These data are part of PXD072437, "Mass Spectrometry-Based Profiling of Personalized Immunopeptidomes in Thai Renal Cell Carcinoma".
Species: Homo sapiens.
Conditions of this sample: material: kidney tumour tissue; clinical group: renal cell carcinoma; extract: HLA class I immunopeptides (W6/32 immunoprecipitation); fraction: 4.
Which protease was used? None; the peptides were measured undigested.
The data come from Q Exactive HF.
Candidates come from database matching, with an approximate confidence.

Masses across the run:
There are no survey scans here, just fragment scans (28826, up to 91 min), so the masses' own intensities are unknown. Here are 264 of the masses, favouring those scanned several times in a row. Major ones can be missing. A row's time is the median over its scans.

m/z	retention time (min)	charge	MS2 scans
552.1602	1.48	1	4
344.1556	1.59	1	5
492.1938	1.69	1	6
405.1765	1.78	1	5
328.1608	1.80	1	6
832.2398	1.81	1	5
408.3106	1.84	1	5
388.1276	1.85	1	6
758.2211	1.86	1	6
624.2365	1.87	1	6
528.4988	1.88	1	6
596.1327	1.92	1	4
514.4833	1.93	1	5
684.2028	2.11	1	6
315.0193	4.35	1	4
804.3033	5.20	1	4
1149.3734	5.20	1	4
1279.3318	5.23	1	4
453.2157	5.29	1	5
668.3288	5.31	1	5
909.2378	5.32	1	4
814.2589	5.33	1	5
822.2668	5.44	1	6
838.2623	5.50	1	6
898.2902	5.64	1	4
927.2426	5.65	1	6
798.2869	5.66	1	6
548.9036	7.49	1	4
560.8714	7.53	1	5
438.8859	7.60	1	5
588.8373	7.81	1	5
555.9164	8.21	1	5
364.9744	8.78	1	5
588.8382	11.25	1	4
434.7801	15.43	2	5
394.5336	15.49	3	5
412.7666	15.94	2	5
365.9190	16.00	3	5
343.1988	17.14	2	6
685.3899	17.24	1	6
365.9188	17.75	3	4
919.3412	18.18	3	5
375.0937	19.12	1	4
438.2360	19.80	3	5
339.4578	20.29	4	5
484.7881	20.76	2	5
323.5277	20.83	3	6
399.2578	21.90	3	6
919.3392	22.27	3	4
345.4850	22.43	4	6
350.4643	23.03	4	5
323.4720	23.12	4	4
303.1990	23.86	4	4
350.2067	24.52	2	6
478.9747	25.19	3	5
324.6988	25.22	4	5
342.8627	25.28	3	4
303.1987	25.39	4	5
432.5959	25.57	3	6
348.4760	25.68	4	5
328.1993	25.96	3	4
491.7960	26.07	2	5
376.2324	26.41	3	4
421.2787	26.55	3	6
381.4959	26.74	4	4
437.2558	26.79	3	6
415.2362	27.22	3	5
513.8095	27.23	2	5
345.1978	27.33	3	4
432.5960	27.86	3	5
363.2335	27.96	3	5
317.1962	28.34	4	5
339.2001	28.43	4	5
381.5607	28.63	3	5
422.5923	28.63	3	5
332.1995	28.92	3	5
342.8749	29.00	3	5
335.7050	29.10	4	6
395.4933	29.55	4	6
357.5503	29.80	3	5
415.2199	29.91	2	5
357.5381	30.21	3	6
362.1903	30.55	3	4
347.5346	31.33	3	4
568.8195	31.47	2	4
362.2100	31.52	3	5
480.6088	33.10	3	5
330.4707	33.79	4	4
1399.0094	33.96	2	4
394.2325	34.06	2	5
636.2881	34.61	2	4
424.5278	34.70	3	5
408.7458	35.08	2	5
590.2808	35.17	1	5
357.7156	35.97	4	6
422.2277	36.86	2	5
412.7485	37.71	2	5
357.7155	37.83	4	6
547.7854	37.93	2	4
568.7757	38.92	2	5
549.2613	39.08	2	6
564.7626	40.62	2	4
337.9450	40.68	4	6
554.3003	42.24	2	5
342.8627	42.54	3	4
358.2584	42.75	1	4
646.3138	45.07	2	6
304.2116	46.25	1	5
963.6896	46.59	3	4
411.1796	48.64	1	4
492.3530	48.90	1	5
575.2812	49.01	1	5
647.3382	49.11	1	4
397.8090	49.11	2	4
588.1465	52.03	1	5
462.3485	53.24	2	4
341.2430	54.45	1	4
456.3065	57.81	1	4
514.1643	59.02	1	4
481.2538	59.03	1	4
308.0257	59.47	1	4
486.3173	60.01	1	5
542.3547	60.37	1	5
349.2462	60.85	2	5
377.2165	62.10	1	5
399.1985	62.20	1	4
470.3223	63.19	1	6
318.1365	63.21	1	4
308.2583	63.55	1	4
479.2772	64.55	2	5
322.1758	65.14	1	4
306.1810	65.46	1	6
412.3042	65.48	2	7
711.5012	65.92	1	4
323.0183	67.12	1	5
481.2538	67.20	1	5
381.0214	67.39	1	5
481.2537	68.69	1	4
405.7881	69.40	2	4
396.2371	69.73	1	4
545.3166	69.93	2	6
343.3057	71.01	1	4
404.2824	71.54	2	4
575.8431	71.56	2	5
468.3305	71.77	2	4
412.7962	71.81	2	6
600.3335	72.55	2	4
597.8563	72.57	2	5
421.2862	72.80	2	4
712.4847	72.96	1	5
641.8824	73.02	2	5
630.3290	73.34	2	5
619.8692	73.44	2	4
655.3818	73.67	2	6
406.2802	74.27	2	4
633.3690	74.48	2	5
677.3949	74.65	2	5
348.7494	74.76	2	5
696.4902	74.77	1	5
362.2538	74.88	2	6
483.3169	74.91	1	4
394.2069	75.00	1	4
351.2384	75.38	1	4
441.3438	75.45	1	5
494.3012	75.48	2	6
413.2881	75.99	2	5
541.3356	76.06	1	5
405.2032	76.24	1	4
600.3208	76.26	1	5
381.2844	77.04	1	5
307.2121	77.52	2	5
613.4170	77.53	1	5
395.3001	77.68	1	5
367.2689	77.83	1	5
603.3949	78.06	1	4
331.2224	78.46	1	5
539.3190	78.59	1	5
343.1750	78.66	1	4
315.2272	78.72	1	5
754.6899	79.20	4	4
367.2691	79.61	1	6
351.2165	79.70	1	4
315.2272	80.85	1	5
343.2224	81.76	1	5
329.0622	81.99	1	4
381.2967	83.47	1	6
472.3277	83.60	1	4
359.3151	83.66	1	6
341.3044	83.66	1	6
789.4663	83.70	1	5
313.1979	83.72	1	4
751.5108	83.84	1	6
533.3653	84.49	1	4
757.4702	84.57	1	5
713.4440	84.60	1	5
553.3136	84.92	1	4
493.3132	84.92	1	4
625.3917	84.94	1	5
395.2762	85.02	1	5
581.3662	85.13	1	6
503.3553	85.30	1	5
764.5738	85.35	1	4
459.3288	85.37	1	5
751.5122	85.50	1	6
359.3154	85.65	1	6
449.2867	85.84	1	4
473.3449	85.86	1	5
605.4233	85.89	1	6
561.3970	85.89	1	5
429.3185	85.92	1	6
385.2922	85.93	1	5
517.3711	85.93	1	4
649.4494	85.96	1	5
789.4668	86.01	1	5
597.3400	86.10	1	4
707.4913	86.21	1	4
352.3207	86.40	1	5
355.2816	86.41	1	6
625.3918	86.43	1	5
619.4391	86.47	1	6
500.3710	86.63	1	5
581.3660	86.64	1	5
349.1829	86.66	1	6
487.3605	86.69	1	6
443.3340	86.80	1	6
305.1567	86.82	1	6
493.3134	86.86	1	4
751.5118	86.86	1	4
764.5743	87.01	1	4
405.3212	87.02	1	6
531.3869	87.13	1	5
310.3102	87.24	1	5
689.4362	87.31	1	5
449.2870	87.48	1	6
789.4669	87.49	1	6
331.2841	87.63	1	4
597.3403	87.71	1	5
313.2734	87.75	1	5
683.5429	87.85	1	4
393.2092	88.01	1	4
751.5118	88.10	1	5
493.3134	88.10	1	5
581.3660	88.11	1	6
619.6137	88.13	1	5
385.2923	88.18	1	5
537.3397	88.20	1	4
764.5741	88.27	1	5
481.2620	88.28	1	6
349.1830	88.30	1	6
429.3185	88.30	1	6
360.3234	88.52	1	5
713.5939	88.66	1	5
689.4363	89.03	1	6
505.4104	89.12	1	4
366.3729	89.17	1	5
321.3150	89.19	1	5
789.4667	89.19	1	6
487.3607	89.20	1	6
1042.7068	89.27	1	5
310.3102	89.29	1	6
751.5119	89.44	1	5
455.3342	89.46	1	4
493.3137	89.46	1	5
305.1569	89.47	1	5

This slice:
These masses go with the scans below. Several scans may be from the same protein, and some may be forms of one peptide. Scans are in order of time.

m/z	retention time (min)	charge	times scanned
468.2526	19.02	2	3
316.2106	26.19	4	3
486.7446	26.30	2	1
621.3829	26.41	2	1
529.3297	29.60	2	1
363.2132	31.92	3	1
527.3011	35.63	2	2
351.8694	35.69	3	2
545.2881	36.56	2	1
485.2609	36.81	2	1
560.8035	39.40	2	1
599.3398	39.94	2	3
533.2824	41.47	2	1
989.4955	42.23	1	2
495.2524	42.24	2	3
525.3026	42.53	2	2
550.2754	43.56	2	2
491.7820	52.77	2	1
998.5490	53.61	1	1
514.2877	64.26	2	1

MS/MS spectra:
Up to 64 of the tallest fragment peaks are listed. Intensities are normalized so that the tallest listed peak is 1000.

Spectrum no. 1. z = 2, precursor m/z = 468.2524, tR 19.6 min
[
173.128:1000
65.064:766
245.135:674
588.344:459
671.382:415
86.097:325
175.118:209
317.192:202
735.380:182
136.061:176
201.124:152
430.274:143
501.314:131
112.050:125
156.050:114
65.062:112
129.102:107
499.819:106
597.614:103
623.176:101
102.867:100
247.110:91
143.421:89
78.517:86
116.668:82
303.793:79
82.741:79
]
Annotation: 86.097: immonium L/I, 173.128: a2, 175.118: y1, 201.124: b2, 317.192: y3, 430.274: y4, 501.314: y5, 588.344: y6, 671.382: y7-CH4SO, 735.380: y7
Suggested sequence: SLM[Oxidation]SALAAR
Conf.: 99%

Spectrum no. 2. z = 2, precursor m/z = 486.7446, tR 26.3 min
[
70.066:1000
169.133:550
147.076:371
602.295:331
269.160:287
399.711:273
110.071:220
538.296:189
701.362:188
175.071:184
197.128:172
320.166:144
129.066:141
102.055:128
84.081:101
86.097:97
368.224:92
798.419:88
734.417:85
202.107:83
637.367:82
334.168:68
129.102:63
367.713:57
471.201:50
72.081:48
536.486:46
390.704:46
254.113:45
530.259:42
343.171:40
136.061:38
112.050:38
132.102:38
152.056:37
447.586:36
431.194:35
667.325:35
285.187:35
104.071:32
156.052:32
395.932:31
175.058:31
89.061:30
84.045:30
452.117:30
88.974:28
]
Annotation: 70.066: immonium P, 72.081: immonium V, 86.097: immonium L/I, 110.071: immonium H, 132.102: y1, 147.076: a2, 169.133: int. PV-CO, 175.071: b2, 197.128: int. PV, 254.113: b3-H2O, 269.160: y2, 367.713: y7-CH4SO++, 390.704: y7-H2O++, 399.711: y7++, 431.194: int. PVSM[Oxidation], 471.201: int. SM[Oxidation]VH, 538.296: y5-CH4SO, 602.295: y5, 637.367: y6-CH4SO, 667.325: int. PVSM[Oxidation]VH, 701.362: y6, 734.417: y7-CH4SO, 798.419: y7
Suggested sequence: SSPVSM[Oxidation]VHL
Conf.: 99%

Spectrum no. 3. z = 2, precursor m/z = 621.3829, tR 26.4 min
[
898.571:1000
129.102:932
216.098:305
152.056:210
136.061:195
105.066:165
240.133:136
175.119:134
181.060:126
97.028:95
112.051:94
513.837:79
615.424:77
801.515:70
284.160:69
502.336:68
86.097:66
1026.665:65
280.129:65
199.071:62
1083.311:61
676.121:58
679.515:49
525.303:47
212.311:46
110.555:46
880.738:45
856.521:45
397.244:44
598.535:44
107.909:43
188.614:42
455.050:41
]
Annotation: 86.097: immonium L/I, 175.119: y1, 199.071: b2-NH3, 216.098: b2, 284.160: int. PSV, 397.244: int. PSVL, 502.336: y4, 513.837: y9++, 615.424: y5, 801.515: y7, 898.571: y8, 1026.665: y9
Suggested sequence: SQKPSVLLTLR
Conf.: 99%

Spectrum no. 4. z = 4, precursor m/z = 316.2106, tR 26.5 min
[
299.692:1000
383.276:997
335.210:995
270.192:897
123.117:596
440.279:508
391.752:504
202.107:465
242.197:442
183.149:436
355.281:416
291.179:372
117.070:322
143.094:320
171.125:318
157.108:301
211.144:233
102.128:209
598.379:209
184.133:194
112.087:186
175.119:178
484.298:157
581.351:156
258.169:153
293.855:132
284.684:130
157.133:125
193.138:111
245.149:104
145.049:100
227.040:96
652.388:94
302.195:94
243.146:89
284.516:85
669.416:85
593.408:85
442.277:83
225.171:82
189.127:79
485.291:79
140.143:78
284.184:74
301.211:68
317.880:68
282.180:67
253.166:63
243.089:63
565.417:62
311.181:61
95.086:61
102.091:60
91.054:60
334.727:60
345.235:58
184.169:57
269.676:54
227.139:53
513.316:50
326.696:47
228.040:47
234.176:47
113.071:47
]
Annotation: 112.087: immonium R-NH3, 157.108: y1-H2O, 175.119: y1, 183.149: int. LP-CO, 211.144: int. LP, 242.197: a2, 253.166: b2-NH3, 270.192: b2, 282.180: int. PLA, 291.179: y5-NH3++, 293.855: y8+++, 299.692: y5++, 311.181: int. PGR, 326.696: y6-NH3++, 335.210: y6++, 355.281: a3, 383.276: b3, 391.752: y7++, 440.279: y8++, 484.298: y4-NH3, 565.417: a5, 581.351: y5-NH3, 593.408: b5, 598.379: y5, 652.388: y6-NH3, 669.416: y6
Suggested sequence: RLLPLAPGRLR
Conf.: 99%

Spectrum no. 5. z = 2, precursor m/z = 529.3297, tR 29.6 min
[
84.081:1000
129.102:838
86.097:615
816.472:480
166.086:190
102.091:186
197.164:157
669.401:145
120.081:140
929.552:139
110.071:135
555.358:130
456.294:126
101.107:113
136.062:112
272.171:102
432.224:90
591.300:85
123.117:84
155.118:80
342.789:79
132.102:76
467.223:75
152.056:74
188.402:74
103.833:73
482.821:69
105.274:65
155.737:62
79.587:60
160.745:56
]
Annotation: 84.081: immonium K-NH3, 86.097: immonium L/I, 101.107: a1, 120.081: immonium F, 272.171: y2, 432.224: int. FNVA, 456.294: y4, 555.358: y5, 669.401: y6, 816.472: y7, 929.552: y8
Suggested sequence: KIFNVAIPR
Conf.: 99%

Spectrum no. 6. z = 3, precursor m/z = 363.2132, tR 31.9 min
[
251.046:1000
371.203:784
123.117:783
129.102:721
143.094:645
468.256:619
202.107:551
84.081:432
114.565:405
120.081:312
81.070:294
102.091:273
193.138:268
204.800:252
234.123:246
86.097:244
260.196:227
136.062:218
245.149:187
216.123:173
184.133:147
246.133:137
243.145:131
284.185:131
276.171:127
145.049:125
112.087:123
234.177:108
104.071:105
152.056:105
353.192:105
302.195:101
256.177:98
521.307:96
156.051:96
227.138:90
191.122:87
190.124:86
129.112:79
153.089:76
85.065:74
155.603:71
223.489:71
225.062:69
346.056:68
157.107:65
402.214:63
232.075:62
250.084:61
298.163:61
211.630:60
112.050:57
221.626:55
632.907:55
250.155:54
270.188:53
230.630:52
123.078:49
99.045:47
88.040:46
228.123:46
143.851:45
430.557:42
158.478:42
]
Annotation: 84.081: immonium K-NH3, 86.097: immonium L/I, 88.040: immonium D, 112.087: immonium R-NH3, 120.081: b2-NH3++, 129.112: a1, 256.177: b2, 260.196: y2, 353.192: b3-H2O, 371.203: b3, 468.256: b4, 521.307: y4
Suggested sequence: RVDPVNFKL
Conf.: 98%

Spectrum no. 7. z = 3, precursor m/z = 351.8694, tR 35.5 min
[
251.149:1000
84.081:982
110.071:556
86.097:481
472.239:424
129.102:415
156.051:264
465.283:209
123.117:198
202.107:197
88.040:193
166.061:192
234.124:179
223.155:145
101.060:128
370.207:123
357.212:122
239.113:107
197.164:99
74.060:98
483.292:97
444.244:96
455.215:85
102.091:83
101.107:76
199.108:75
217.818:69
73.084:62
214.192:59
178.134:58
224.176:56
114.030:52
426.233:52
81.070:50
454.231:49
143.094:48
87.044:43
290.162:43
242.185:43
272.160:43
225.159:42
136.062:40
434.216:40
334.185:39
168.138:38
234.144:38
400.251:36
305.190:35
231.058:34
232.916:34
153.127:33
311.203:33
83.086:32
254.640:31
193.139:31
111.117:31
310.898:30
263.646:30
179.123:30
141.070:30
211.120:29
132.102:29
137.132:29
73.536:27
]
Annotation: 74.060: immonium T, 84.081: immonium K-NH3, 86.097: immonium L/I, 88.040: immonium D, 101.107: a1, 110.071: immonium H, 132.102: y1, 214.192: a2, 224.176: b2-H2O, 225.159: b2-NH3, 242.185: b2, 334.185: b6-NH3++, 357.212: b3, 370.207: y3, 444.244: a4, 454.231: b4-H2O, 455.215: b4-NH3, 465.283: y4-H2O, 472.239: b4, 483.292: y4
Suggested sequence: KIDDVLHTL
Conf.: 99%

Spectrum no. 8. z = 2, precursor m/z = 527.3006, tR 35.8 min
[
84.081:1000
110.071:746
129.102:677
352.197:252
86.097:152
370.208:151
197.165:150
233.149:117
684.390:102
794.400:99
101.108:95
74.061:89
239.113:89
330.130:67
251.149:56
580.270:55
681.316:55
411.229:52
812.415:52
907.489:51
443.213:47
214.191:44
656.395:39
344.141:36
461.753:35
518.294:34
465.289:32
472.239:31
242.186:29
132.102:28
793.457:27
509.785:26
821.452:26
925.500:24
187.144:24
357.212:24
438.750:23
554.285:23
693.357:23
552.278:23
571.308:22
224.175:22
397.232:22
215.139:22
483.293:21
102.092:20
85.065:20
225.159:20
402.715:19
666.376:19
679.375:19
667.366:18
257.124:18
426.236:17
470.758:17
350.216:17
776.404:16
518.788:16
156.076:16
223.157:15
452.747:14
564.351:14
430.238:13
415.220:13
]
Same neutral mass as scan 7, in a different charge state and at about the same time. Recurring here: scan 7's b2, b3, b4, y1, y3 and y4.
Annotation: 74.061: immonium T, 84.081: immonium K-NH3, 86.097: immonium L/I, 101.108: a1, 110.071: immonium H, 132.102: y1, 214.191: a2, 215.139: y2-H2O, 223.157: int. LH-CO, 224.175: b2-H2O, 225.159: b2-NH3, 233.149: y2, 239.113: int. HT, 242.186: b2, 251.149: int. LH, 330.130: int. DDV, 350.216: int. VLH, 352.197: y3-H2O, 357.212: b3, 370.208: y3, 402.715: b7-NH3++, 411.229: b7++, 443.213: int. IDDV, 452.747: b8-H2O++, 461.753: b8++, 472.239: b4, 483.293: y4, 518.294: precursor-H2O++, 518.788: precursor-NH3++, 554.285: b5-NH3, 564.351: y5-H2O, 571.308: b5, 656.395: a6, 666.376: b6-H2O, 667.366: b6-NH3, 679.375: y6-H2O, 684.390: b6, 793.457: a7, 794.400: y7-H2O, 812.415: y7, 821.452: b7, 907.489: y8-H2O, 925.500: y8
Suggested sequence: KIDDVLHTL
Conf.: 99%

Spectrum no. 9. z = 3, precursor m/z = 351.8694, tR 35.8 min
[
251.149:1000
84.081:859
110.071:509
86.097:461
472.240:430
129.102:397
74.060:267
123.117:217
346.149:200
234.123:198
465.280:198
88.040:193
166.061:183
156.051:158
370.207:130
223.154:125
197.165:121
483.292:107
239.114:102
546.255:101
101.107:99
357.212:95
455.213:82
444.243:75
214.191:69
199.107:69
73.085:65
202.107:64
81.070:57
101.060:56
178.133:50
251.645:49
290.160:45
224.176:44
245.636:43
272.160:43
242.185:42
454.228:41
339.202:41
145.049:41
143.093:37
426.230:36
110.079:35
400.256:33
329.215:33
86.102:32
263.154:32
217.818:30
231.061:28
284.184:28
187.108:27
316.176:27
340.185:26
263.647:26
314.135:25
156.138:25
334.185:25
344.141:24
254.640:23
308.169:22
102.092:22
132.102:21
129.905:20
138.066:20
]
The same precursor as scan 7 and at about the same time. Recurring here: that scan's b2, b3, b4, y1, y3 and y4.
Annotation: 74.060: immonium T, 84.081: immonium K-NH3, 86.097: immonium L/I, 88.040: immonium D, 101.107: a1, 110.071: immonium H, 132.102: y1, 214.191: a2, 224.176: b2-H2O, 242.185: b2, 329.215: a3, 334.185: b6-NH3++, 339.202: b3-H2O, 340.185: b3-NH3, 357.212: b3, 370.207: y3, 444.243: a4, 454.228: b4-H2O, 455.213: b4-NH3, 465.280: y4-H2O, 472.240: b4, 483.292: y4
Suggested sequence: KIDDVLHTL
Conf.: 99%

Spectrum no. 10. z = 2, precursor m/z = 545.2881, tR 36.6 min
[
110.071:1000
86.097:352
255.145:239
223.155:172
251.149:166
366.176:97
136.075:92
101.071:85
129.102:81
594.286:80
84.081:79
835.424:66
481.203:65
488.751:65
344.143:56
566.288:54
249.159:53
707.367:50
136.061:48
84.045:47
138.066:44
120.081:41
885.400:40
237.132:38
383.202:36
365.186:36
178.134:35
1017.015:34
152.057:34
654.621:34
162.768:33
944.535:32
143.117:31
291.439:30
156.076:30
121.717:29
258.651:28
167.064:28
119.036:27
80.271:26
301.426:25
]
Annotation: 84.045: immonium Q-NH3, 86.097: immonium L/I, 101.071: immonium Q, 110.071: immonium H, 223.155: a2, 237.132: y2-H2O, 251.149: b2, 255.145: y2, 344.143: int. LDD, 366.176: b3, 383.202: y3, 481.203: b4, 566.288: a5, 594.286: b5, 707.367: b6, 835.424: b7
Suggested sequence: HLDDILQHV
Conf.: 99%

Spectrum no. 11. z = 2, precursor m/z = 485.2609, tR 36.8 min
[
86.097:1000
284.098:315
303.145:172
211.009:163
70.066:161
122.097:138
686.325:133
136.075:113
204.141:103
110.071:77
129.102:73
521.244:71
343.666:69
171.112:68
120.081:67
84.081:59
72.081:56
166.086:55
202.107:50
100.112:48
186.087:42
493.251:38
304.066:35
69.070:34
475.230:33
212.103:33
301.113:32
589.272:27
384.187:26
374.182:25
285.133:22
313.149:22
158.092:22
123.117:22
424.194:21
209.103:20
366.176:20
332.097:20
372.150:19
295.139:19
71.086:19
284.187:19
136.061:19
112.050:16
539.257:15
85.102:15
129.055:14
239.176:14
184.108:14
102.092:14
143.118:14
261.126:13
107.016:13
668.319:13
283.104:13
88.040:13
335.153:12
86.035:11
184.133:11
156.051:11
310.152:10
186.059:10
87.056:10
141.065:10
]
Annotation: 70.066: immonium P, 86.097: immonium L/I, 87.056: immonium N, 110.071: immonium H, 120.081: immonium F, 143.118: a2, 166.086: y1, 171.112: b2, 184.108: int. PN-CO, 209.103: int. AH, 212.103: int. PN, 285.133: y2-H2O, 295.139: y5++, 303.145: y2, 310.152: int. TAH, 313.149: int. PNT, 335.153: y6-NH3++, 343.666: y6++, 374.182: y3, 384.187: int. PNTA, 424.194: int. NTAH, 475.230: y4, 521.244: int. PNTAH, 589.272: y5, 668.319: y6-H2O, 686.325: y6
Suggested sequence: LGIPNTAHF
Conf.: 99%

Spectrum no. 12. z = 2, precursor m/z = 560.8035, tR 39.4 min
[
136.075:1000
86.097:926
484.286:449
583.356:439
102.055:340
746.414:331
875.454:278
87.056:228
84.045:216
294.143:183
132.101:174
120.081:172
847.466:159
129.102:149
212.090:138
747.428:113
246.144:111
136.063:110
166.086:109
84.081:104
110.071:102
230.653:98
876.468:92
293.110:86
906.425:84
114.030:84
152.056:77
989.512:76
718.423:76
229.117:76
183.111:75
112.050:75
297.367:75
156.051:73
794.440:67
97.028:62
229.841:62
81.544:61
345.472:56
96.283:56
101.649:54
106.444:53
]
Annotation: 84.045: immonium E-H2O, 86.097: immonium L/I, 87.056: immonium N, 102.055: immonium E, 132.101: y1, 136.075: immonium Y, 229.117: y2-NH3, 246.144: y2, 293.110: int. YE, 484.286: b4, 583.356: b5, 718.423: a6, 746.414: b6, 847.466: a7, 875.454: b7, 989.512: b8
Suggested sequence: RIVDVYENL
Conf.: 98%

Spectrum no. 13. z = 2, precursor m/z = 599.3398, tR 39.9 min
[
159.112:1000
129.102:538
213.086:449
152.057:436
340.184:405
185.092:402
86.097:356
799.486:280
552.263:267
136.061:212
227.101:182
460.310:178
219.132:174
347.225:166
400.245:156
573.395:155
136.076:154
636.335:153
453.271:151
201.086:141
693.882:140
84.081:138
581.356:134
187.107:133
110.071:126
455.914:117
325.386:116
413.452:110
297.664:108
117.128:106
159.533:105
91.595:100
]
Annotation: 84.081: immonium K-NH3, 86.097: immonium L/I, 159.112: a2, 187.107: b2, 219.132: y2, 340.184: int. PEL, 347.225: y3, 400.245: y7++, 453.271: int. PELI, 460.310: y4, 552.263: int. PDPEL, 573.395: y5, 799.486: y7
Suggested sequence: SVPDPELIKTV
Conf.: 99%

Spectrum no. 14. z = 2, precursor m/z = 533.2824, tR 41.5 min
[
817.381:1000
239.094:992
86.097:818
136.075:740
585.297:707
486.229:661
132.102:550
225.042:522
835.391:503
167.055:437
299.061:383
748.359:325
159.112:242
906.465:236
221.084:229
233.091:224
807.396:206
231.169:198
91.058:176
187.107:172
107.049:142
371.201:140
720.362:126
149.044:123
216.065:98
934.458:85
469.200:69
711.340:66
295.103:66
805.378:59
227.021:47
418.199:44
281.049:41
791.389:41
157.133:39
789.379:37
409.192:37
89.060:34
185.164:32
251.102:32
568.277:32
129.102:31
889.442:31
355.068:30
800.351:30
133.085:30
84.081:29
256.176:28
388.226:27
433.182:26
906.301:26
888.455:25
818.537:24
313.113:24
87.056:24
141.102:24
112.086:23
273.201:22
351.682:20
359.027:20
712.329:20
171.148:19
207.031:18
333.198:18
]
Annotation: 86.097: immonium L/I, 112.086: immonium R-NH3, 132.102: y1, 136.075: immonium Y, 159.112: int. SV-CO, 187.107: int. SV, 231.169: y2, 233.091: int. YS-H2O, 251.102: int. YS, 256.176: b2, 371.201: b3, 409.192: b7-H2O++, 418.199: b7++, 469.200: b4-NH3, 486.229: b4, 585.297: b5, 720.362: a6, 748.359: b6, 807.396: a7, 817.381: b7-H2O, 835.391: b7, 906.465: a8, 934.458: b8
Suggested sequence: RVDDVYSVL
Conf.: 99%

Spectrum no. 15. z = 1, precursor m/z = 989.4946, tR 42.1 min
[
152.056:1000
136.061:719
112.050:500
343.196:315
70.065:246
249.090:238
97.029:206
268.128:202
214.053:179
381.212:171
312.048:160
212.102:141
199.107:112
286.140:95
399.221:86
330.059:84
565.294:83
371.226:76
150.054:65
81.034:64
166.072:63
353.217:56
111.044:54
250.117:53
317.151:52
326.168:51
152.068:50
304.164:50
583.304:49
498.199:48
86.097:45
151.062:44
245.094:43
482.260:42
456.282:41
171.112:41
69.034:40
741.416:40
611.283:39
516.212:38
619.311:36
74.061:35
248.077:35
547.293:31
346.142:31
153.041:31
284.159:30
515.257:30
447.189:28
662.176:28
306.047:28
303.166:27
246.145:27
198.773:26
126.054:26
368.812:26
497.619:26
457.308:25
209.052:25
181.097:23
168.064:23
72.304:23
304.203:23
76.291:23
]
Annotation: 70.065: immonium P, 74.061: a1, 86.097: immonium L/I, 246.145: y2, 249.090: b2, 343.196: y3, 346.142: b3, 447.189: b4, 456.282: y4, 516.212: b5-H2O, 583.304: b6-CH4SO, 741.416: y7
Suggested sequence: TM[Oxidation]PTSLPNL
Conf.: 99%

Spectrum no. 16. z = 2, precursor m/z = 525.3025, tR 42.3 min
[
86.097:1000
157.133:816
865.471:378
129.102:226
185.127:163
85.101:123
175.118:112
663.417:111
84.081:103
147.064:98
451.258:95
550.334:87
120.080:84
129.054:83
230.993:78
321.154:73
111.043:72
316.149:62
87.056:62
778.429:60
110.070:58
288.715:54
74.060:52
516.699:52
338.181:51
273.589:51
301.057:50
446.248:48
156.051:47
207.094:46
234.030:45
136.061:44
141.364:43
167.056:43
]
Annotation: 86.097: immonium L/I, 157.133: a2, 175.118: y1, 185.127: b2, 316.149: int. ISD, 321.154: y2-NH3, 338.181: y2, 451.258: y3, 550.334: y4, 663.417: y5, 865.471: y7
Suggested sequence: AISDLVIYR
Conf.: 99%

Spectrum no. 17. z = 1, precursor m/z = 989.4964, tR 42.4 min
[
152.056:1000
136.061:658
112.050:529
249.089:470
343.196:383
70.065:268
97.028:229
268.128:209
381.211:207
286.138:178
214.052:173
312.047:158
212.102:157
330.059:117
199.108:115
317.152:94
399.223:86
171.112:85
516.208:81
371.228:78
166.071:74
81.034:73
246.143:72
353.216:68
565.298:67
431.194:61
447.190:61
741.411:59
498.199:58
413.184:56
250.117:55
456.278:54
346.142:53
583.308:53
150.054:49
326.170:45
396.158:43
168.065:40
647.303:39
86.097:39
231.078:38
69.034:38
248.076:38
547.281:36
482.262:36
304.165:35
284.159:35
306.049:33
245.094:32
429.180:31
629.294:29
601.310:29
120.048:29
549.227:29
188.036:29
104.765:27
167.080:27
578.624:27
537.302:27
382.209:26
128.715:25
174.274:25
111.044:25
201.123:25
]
Same precursor as scan 15 and at about the same time. Recurring here: that scan's b2, b3, b4, y2, y3, y4 and y7.
Annotation: 70.065: immonium P, 86.097: immonium L/I, 246.143: y2, 249.089: b2, 268.128: int. PTS-H2O, 286.138: int. PTS, 343.196: y3, 346.142: b3, 399.223: int. PTSL, 429.180: b4-H2O, 447.190: b4, 456.278: y4, 516.208: b5-H2O, 583.308: b6-CH4SO, 629.294: b6-H2O, 647.303: b6, 741.411: y7
Suggested sequence: TM[Oxidation]PTSLPNL
Conf.: 99%

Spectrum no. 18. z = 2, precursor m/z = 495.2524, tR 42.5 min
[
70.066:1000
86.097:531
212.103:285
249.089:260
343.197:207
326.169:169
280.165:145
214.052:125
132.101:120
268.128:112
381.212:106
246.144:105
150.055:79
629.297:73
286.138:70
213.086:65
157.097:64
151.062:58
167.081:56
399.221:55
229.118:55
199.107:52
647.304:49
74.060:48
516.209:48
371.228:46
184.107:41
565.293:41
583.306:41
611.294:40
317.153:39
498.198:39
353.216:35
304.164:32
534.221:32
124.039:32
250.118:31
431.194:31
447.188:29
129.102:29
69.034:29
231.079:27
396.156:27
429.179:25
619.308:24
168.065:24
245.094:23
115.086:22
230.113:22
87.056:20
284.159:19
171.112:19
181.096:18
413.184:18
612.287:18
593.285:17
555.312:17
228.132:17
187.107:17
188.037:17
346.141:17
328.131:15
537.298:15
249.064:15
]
The same neutral mass as scan 17, in a different charge state and at about the same time. Shared peaks include scan 17's b2, b3, b4, b6, y2 and y3.
Annotation: 70.066: immonium P, 74.060: a1, 86.097: immonium L/I, 87.056: immonium N, 132.101: y1, 171.112: int. PT-CO, 181.096: int. PT-H2O, 184.107: int. PN-CO, 199.107: int. PT, 212.103: int. PN, 228.132: y2-H2O, 229.118: y2-NH3, 231.079: b2-H2O, 245.094: int. M[Oxidation]P, 246.144: y2, 249.089: b2, 268.128: int. PTS-H2O, 286.138: int. PTS, 326.169: y3-NH3, 328.131: b3-H2O, 343.197: y3, 346.141: b3, 399.221: int. PTSL, 429.179: b4-H2O, 447.188: b4, 516.209: b5-H2O, 534.221: b5, 583.306: b6-CH4SO, 619.308: a6, 629.297: b6-H2O, 647.304: b6
Suggested sequence: TM[Oxidation]PTSLPNL
Conf.: 99%

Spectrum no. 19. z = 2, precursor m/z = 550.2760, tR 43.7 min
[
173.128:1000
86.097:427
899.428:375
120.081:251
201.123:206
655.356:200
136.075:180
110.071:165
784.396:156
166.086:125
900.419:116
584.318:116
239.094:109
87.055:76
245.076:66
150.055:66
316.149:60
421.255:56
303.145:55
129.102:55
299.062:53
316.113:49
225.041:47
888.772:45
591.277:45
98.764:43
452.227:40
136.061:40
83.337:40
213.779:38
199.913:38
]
Annotation: 86.097: immonium L/I, 120.081: immonium F, 136.075: immonium Y, 173.128: a2, 201.123: b2, 245.076: int. DE, 316.113: int. DEA, 316.149: b3, 421.255: y3, 584.318: y4, 655.356: y5, 784.396: y6, 899.428: y7
Suggested sequence: SLDEAYRFV
Conf.: 99%

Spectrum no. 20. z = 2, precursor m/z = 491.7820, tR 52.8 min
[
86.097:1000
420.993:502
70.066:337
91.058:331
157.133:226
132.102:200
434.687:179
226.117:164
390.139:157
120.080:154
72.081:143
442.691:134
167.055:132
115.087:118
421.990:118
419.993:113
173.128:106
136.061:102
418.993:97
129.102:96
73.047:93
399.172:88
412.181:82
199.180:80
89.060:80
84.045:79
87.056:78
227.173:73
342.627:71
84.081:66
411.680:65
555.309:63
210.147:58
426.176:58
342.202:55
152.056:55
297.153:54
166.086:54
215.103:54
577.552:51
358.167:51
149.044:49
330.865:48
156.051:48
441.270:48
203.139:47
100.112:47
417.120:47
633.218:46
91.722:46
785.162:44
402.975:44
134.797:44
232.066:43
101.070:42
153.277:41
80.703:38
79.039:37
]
Annotation: 70.066: immonium P, 72.081: immonium V, 84.045: immonium Q-NH3, 86.097: immonium L/I, 87.056: immonium N, 101.070: immonium Q, 132.102: y1, 199.180: a2, 203.139: y2, 227.173: b2, 297.153: int. PQA, 342.202: b3, 441.270: b4, 555.309: b5
Suggested sequence: ILDVNPQAL
Conf.: 98%

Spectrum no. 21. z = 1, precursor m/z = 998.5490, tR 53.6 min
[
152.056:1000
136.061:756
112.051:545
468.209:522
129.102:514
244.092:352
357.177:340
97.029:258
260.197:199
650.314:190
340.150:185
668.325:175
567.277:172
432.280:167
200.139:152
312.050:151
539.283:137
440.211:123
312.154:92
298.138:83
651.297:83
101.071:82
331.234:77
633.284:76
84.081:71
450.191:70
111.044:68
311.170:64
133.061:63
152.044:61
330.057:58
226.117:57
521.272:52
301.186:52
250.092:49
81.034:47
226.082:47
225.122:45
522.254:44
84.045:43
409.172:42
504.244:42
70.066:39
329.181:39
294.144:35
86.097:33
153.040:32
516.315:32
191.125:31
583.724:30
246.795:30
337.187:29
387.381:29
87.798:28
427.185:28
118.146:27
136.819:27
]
Annotation: 84.045: a1, 84.081: immonium K-NH3, 86.097: immonium L/I, 101.071: immonium Q, 225.122: b2, 260.197: y2, 301.186: int. TAK, 311.170: int. QVT-H2O, 312.154: a3, 329.181: int. QVT, 331.234: y3, 340.150: b3, 357.177: int. LDQ, 432.280: y4, 440.211: a4, 468.209: b4, 539.283: a5, 567.277: b5, 650.314: b6-H2O, 651.297: b6-NH3, 668.325: b6
Suggested sequence: [Gln->pyro-Glu]-QLDQVTAKL
Conf.: 99%

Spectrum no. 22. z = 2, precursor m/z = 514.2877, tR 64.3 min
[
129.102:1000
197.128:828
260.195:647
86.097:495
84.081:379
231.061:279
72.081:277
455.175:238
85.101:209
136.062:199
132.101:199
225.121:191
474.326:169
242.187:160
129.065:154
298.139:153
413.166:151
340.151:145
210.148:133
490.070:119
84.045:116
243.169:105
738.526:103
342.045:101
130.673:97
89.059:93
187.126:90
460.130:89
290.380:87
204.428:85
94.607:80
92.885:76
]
Annotation: 72.081: immonium V, 84.045: a1, 84.081: immonium K-NH3, 86.097: immonium L/I, 132.101: y1, 197.128: a2, 225.121: b2, 231.061: int. DD, 242.187: y2-H2O, 243.169: y2-NH3, 260.195: y2, 340.151: b3, 455.175: b4, 474.326: y4
Suggested sequence: [Gln->pyro-Glu]-QIDDVTIKI
Conf.: 99%

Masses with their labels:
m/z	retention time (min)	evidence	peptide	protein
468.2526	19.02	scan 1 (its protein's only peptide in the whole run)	SLM[Oxidation]SALAAR	MTHFD2 (rests on one peptide)
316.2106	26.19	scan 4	RLLPLAPGRLR	GNS
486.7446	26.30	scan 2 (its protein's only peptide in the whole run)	SSPVSM[Oxidation]VHL	MSTO1 (rests on one peptide)
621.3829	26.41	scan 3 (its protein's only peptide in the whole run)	SQKPSVLLTLR	PEPD (rests on one peptide)
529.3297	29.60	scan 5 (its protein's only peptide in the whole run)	KIFNVAIPR	FBXO3 (rests on one peptide)
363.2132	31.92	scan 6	RVDPVNFKL	HBA1 (or a close relative)
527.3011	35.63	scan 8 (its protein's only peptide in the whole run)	KIDDVLHTL	AFDN (rests on one peptide)
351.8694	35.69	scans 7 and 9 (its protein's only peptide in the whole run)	KIDDVLHTL	AFDN (rests on one peptide)
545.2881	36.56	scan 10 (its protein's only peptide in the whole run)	HLDDILQHV	STARD13 (or a close relative) (rests on one peptide)
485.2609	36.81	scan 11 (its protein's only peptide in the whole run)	LGIPNTAHF	SF3A3 (rests on one peptide)
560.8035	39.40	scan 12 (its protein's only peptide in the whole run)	RIVDVYENL	MAPKAPK2 (rests on one peptide)
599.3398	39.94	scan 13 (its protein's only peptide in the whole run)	SVPDPELIKTV	PTGS2 (rests on one peptide)
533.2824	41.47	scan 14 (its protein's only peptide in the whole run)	RVDDVYSVL	CTDSP1 (rests on one peptide)
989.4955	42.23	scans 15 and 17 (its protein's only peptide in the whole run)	TM[Oxidation]PTSLPNL	NOTCH2 (rests on one peptide)
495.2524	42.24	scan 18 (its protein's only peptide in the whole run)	TM[Oxidation]PTSLPNL	NOTCH2 (rests on one peptide)
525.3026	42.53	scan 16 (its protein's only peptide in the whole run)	AISDLVIYR	ZFYVE1 (rests on one peptide)
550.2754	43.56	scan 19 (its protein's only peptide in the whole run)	SLDEAYRFV	DUSP16 (rests on one peptide)
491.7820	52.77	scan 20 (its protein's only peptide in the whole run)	ILDVNPQAL	PALS2 (rests on one peptide)
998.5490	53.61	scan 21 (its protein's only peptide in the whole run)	[Gln->pyro-Glu]-QLDQVTAKL	EEA1 (rests on one peptide)
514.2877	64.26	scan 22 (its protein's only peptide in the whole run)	[Gln->pyro-Glu]-QIDDVTIKI	NCAPG (rests on one peptide)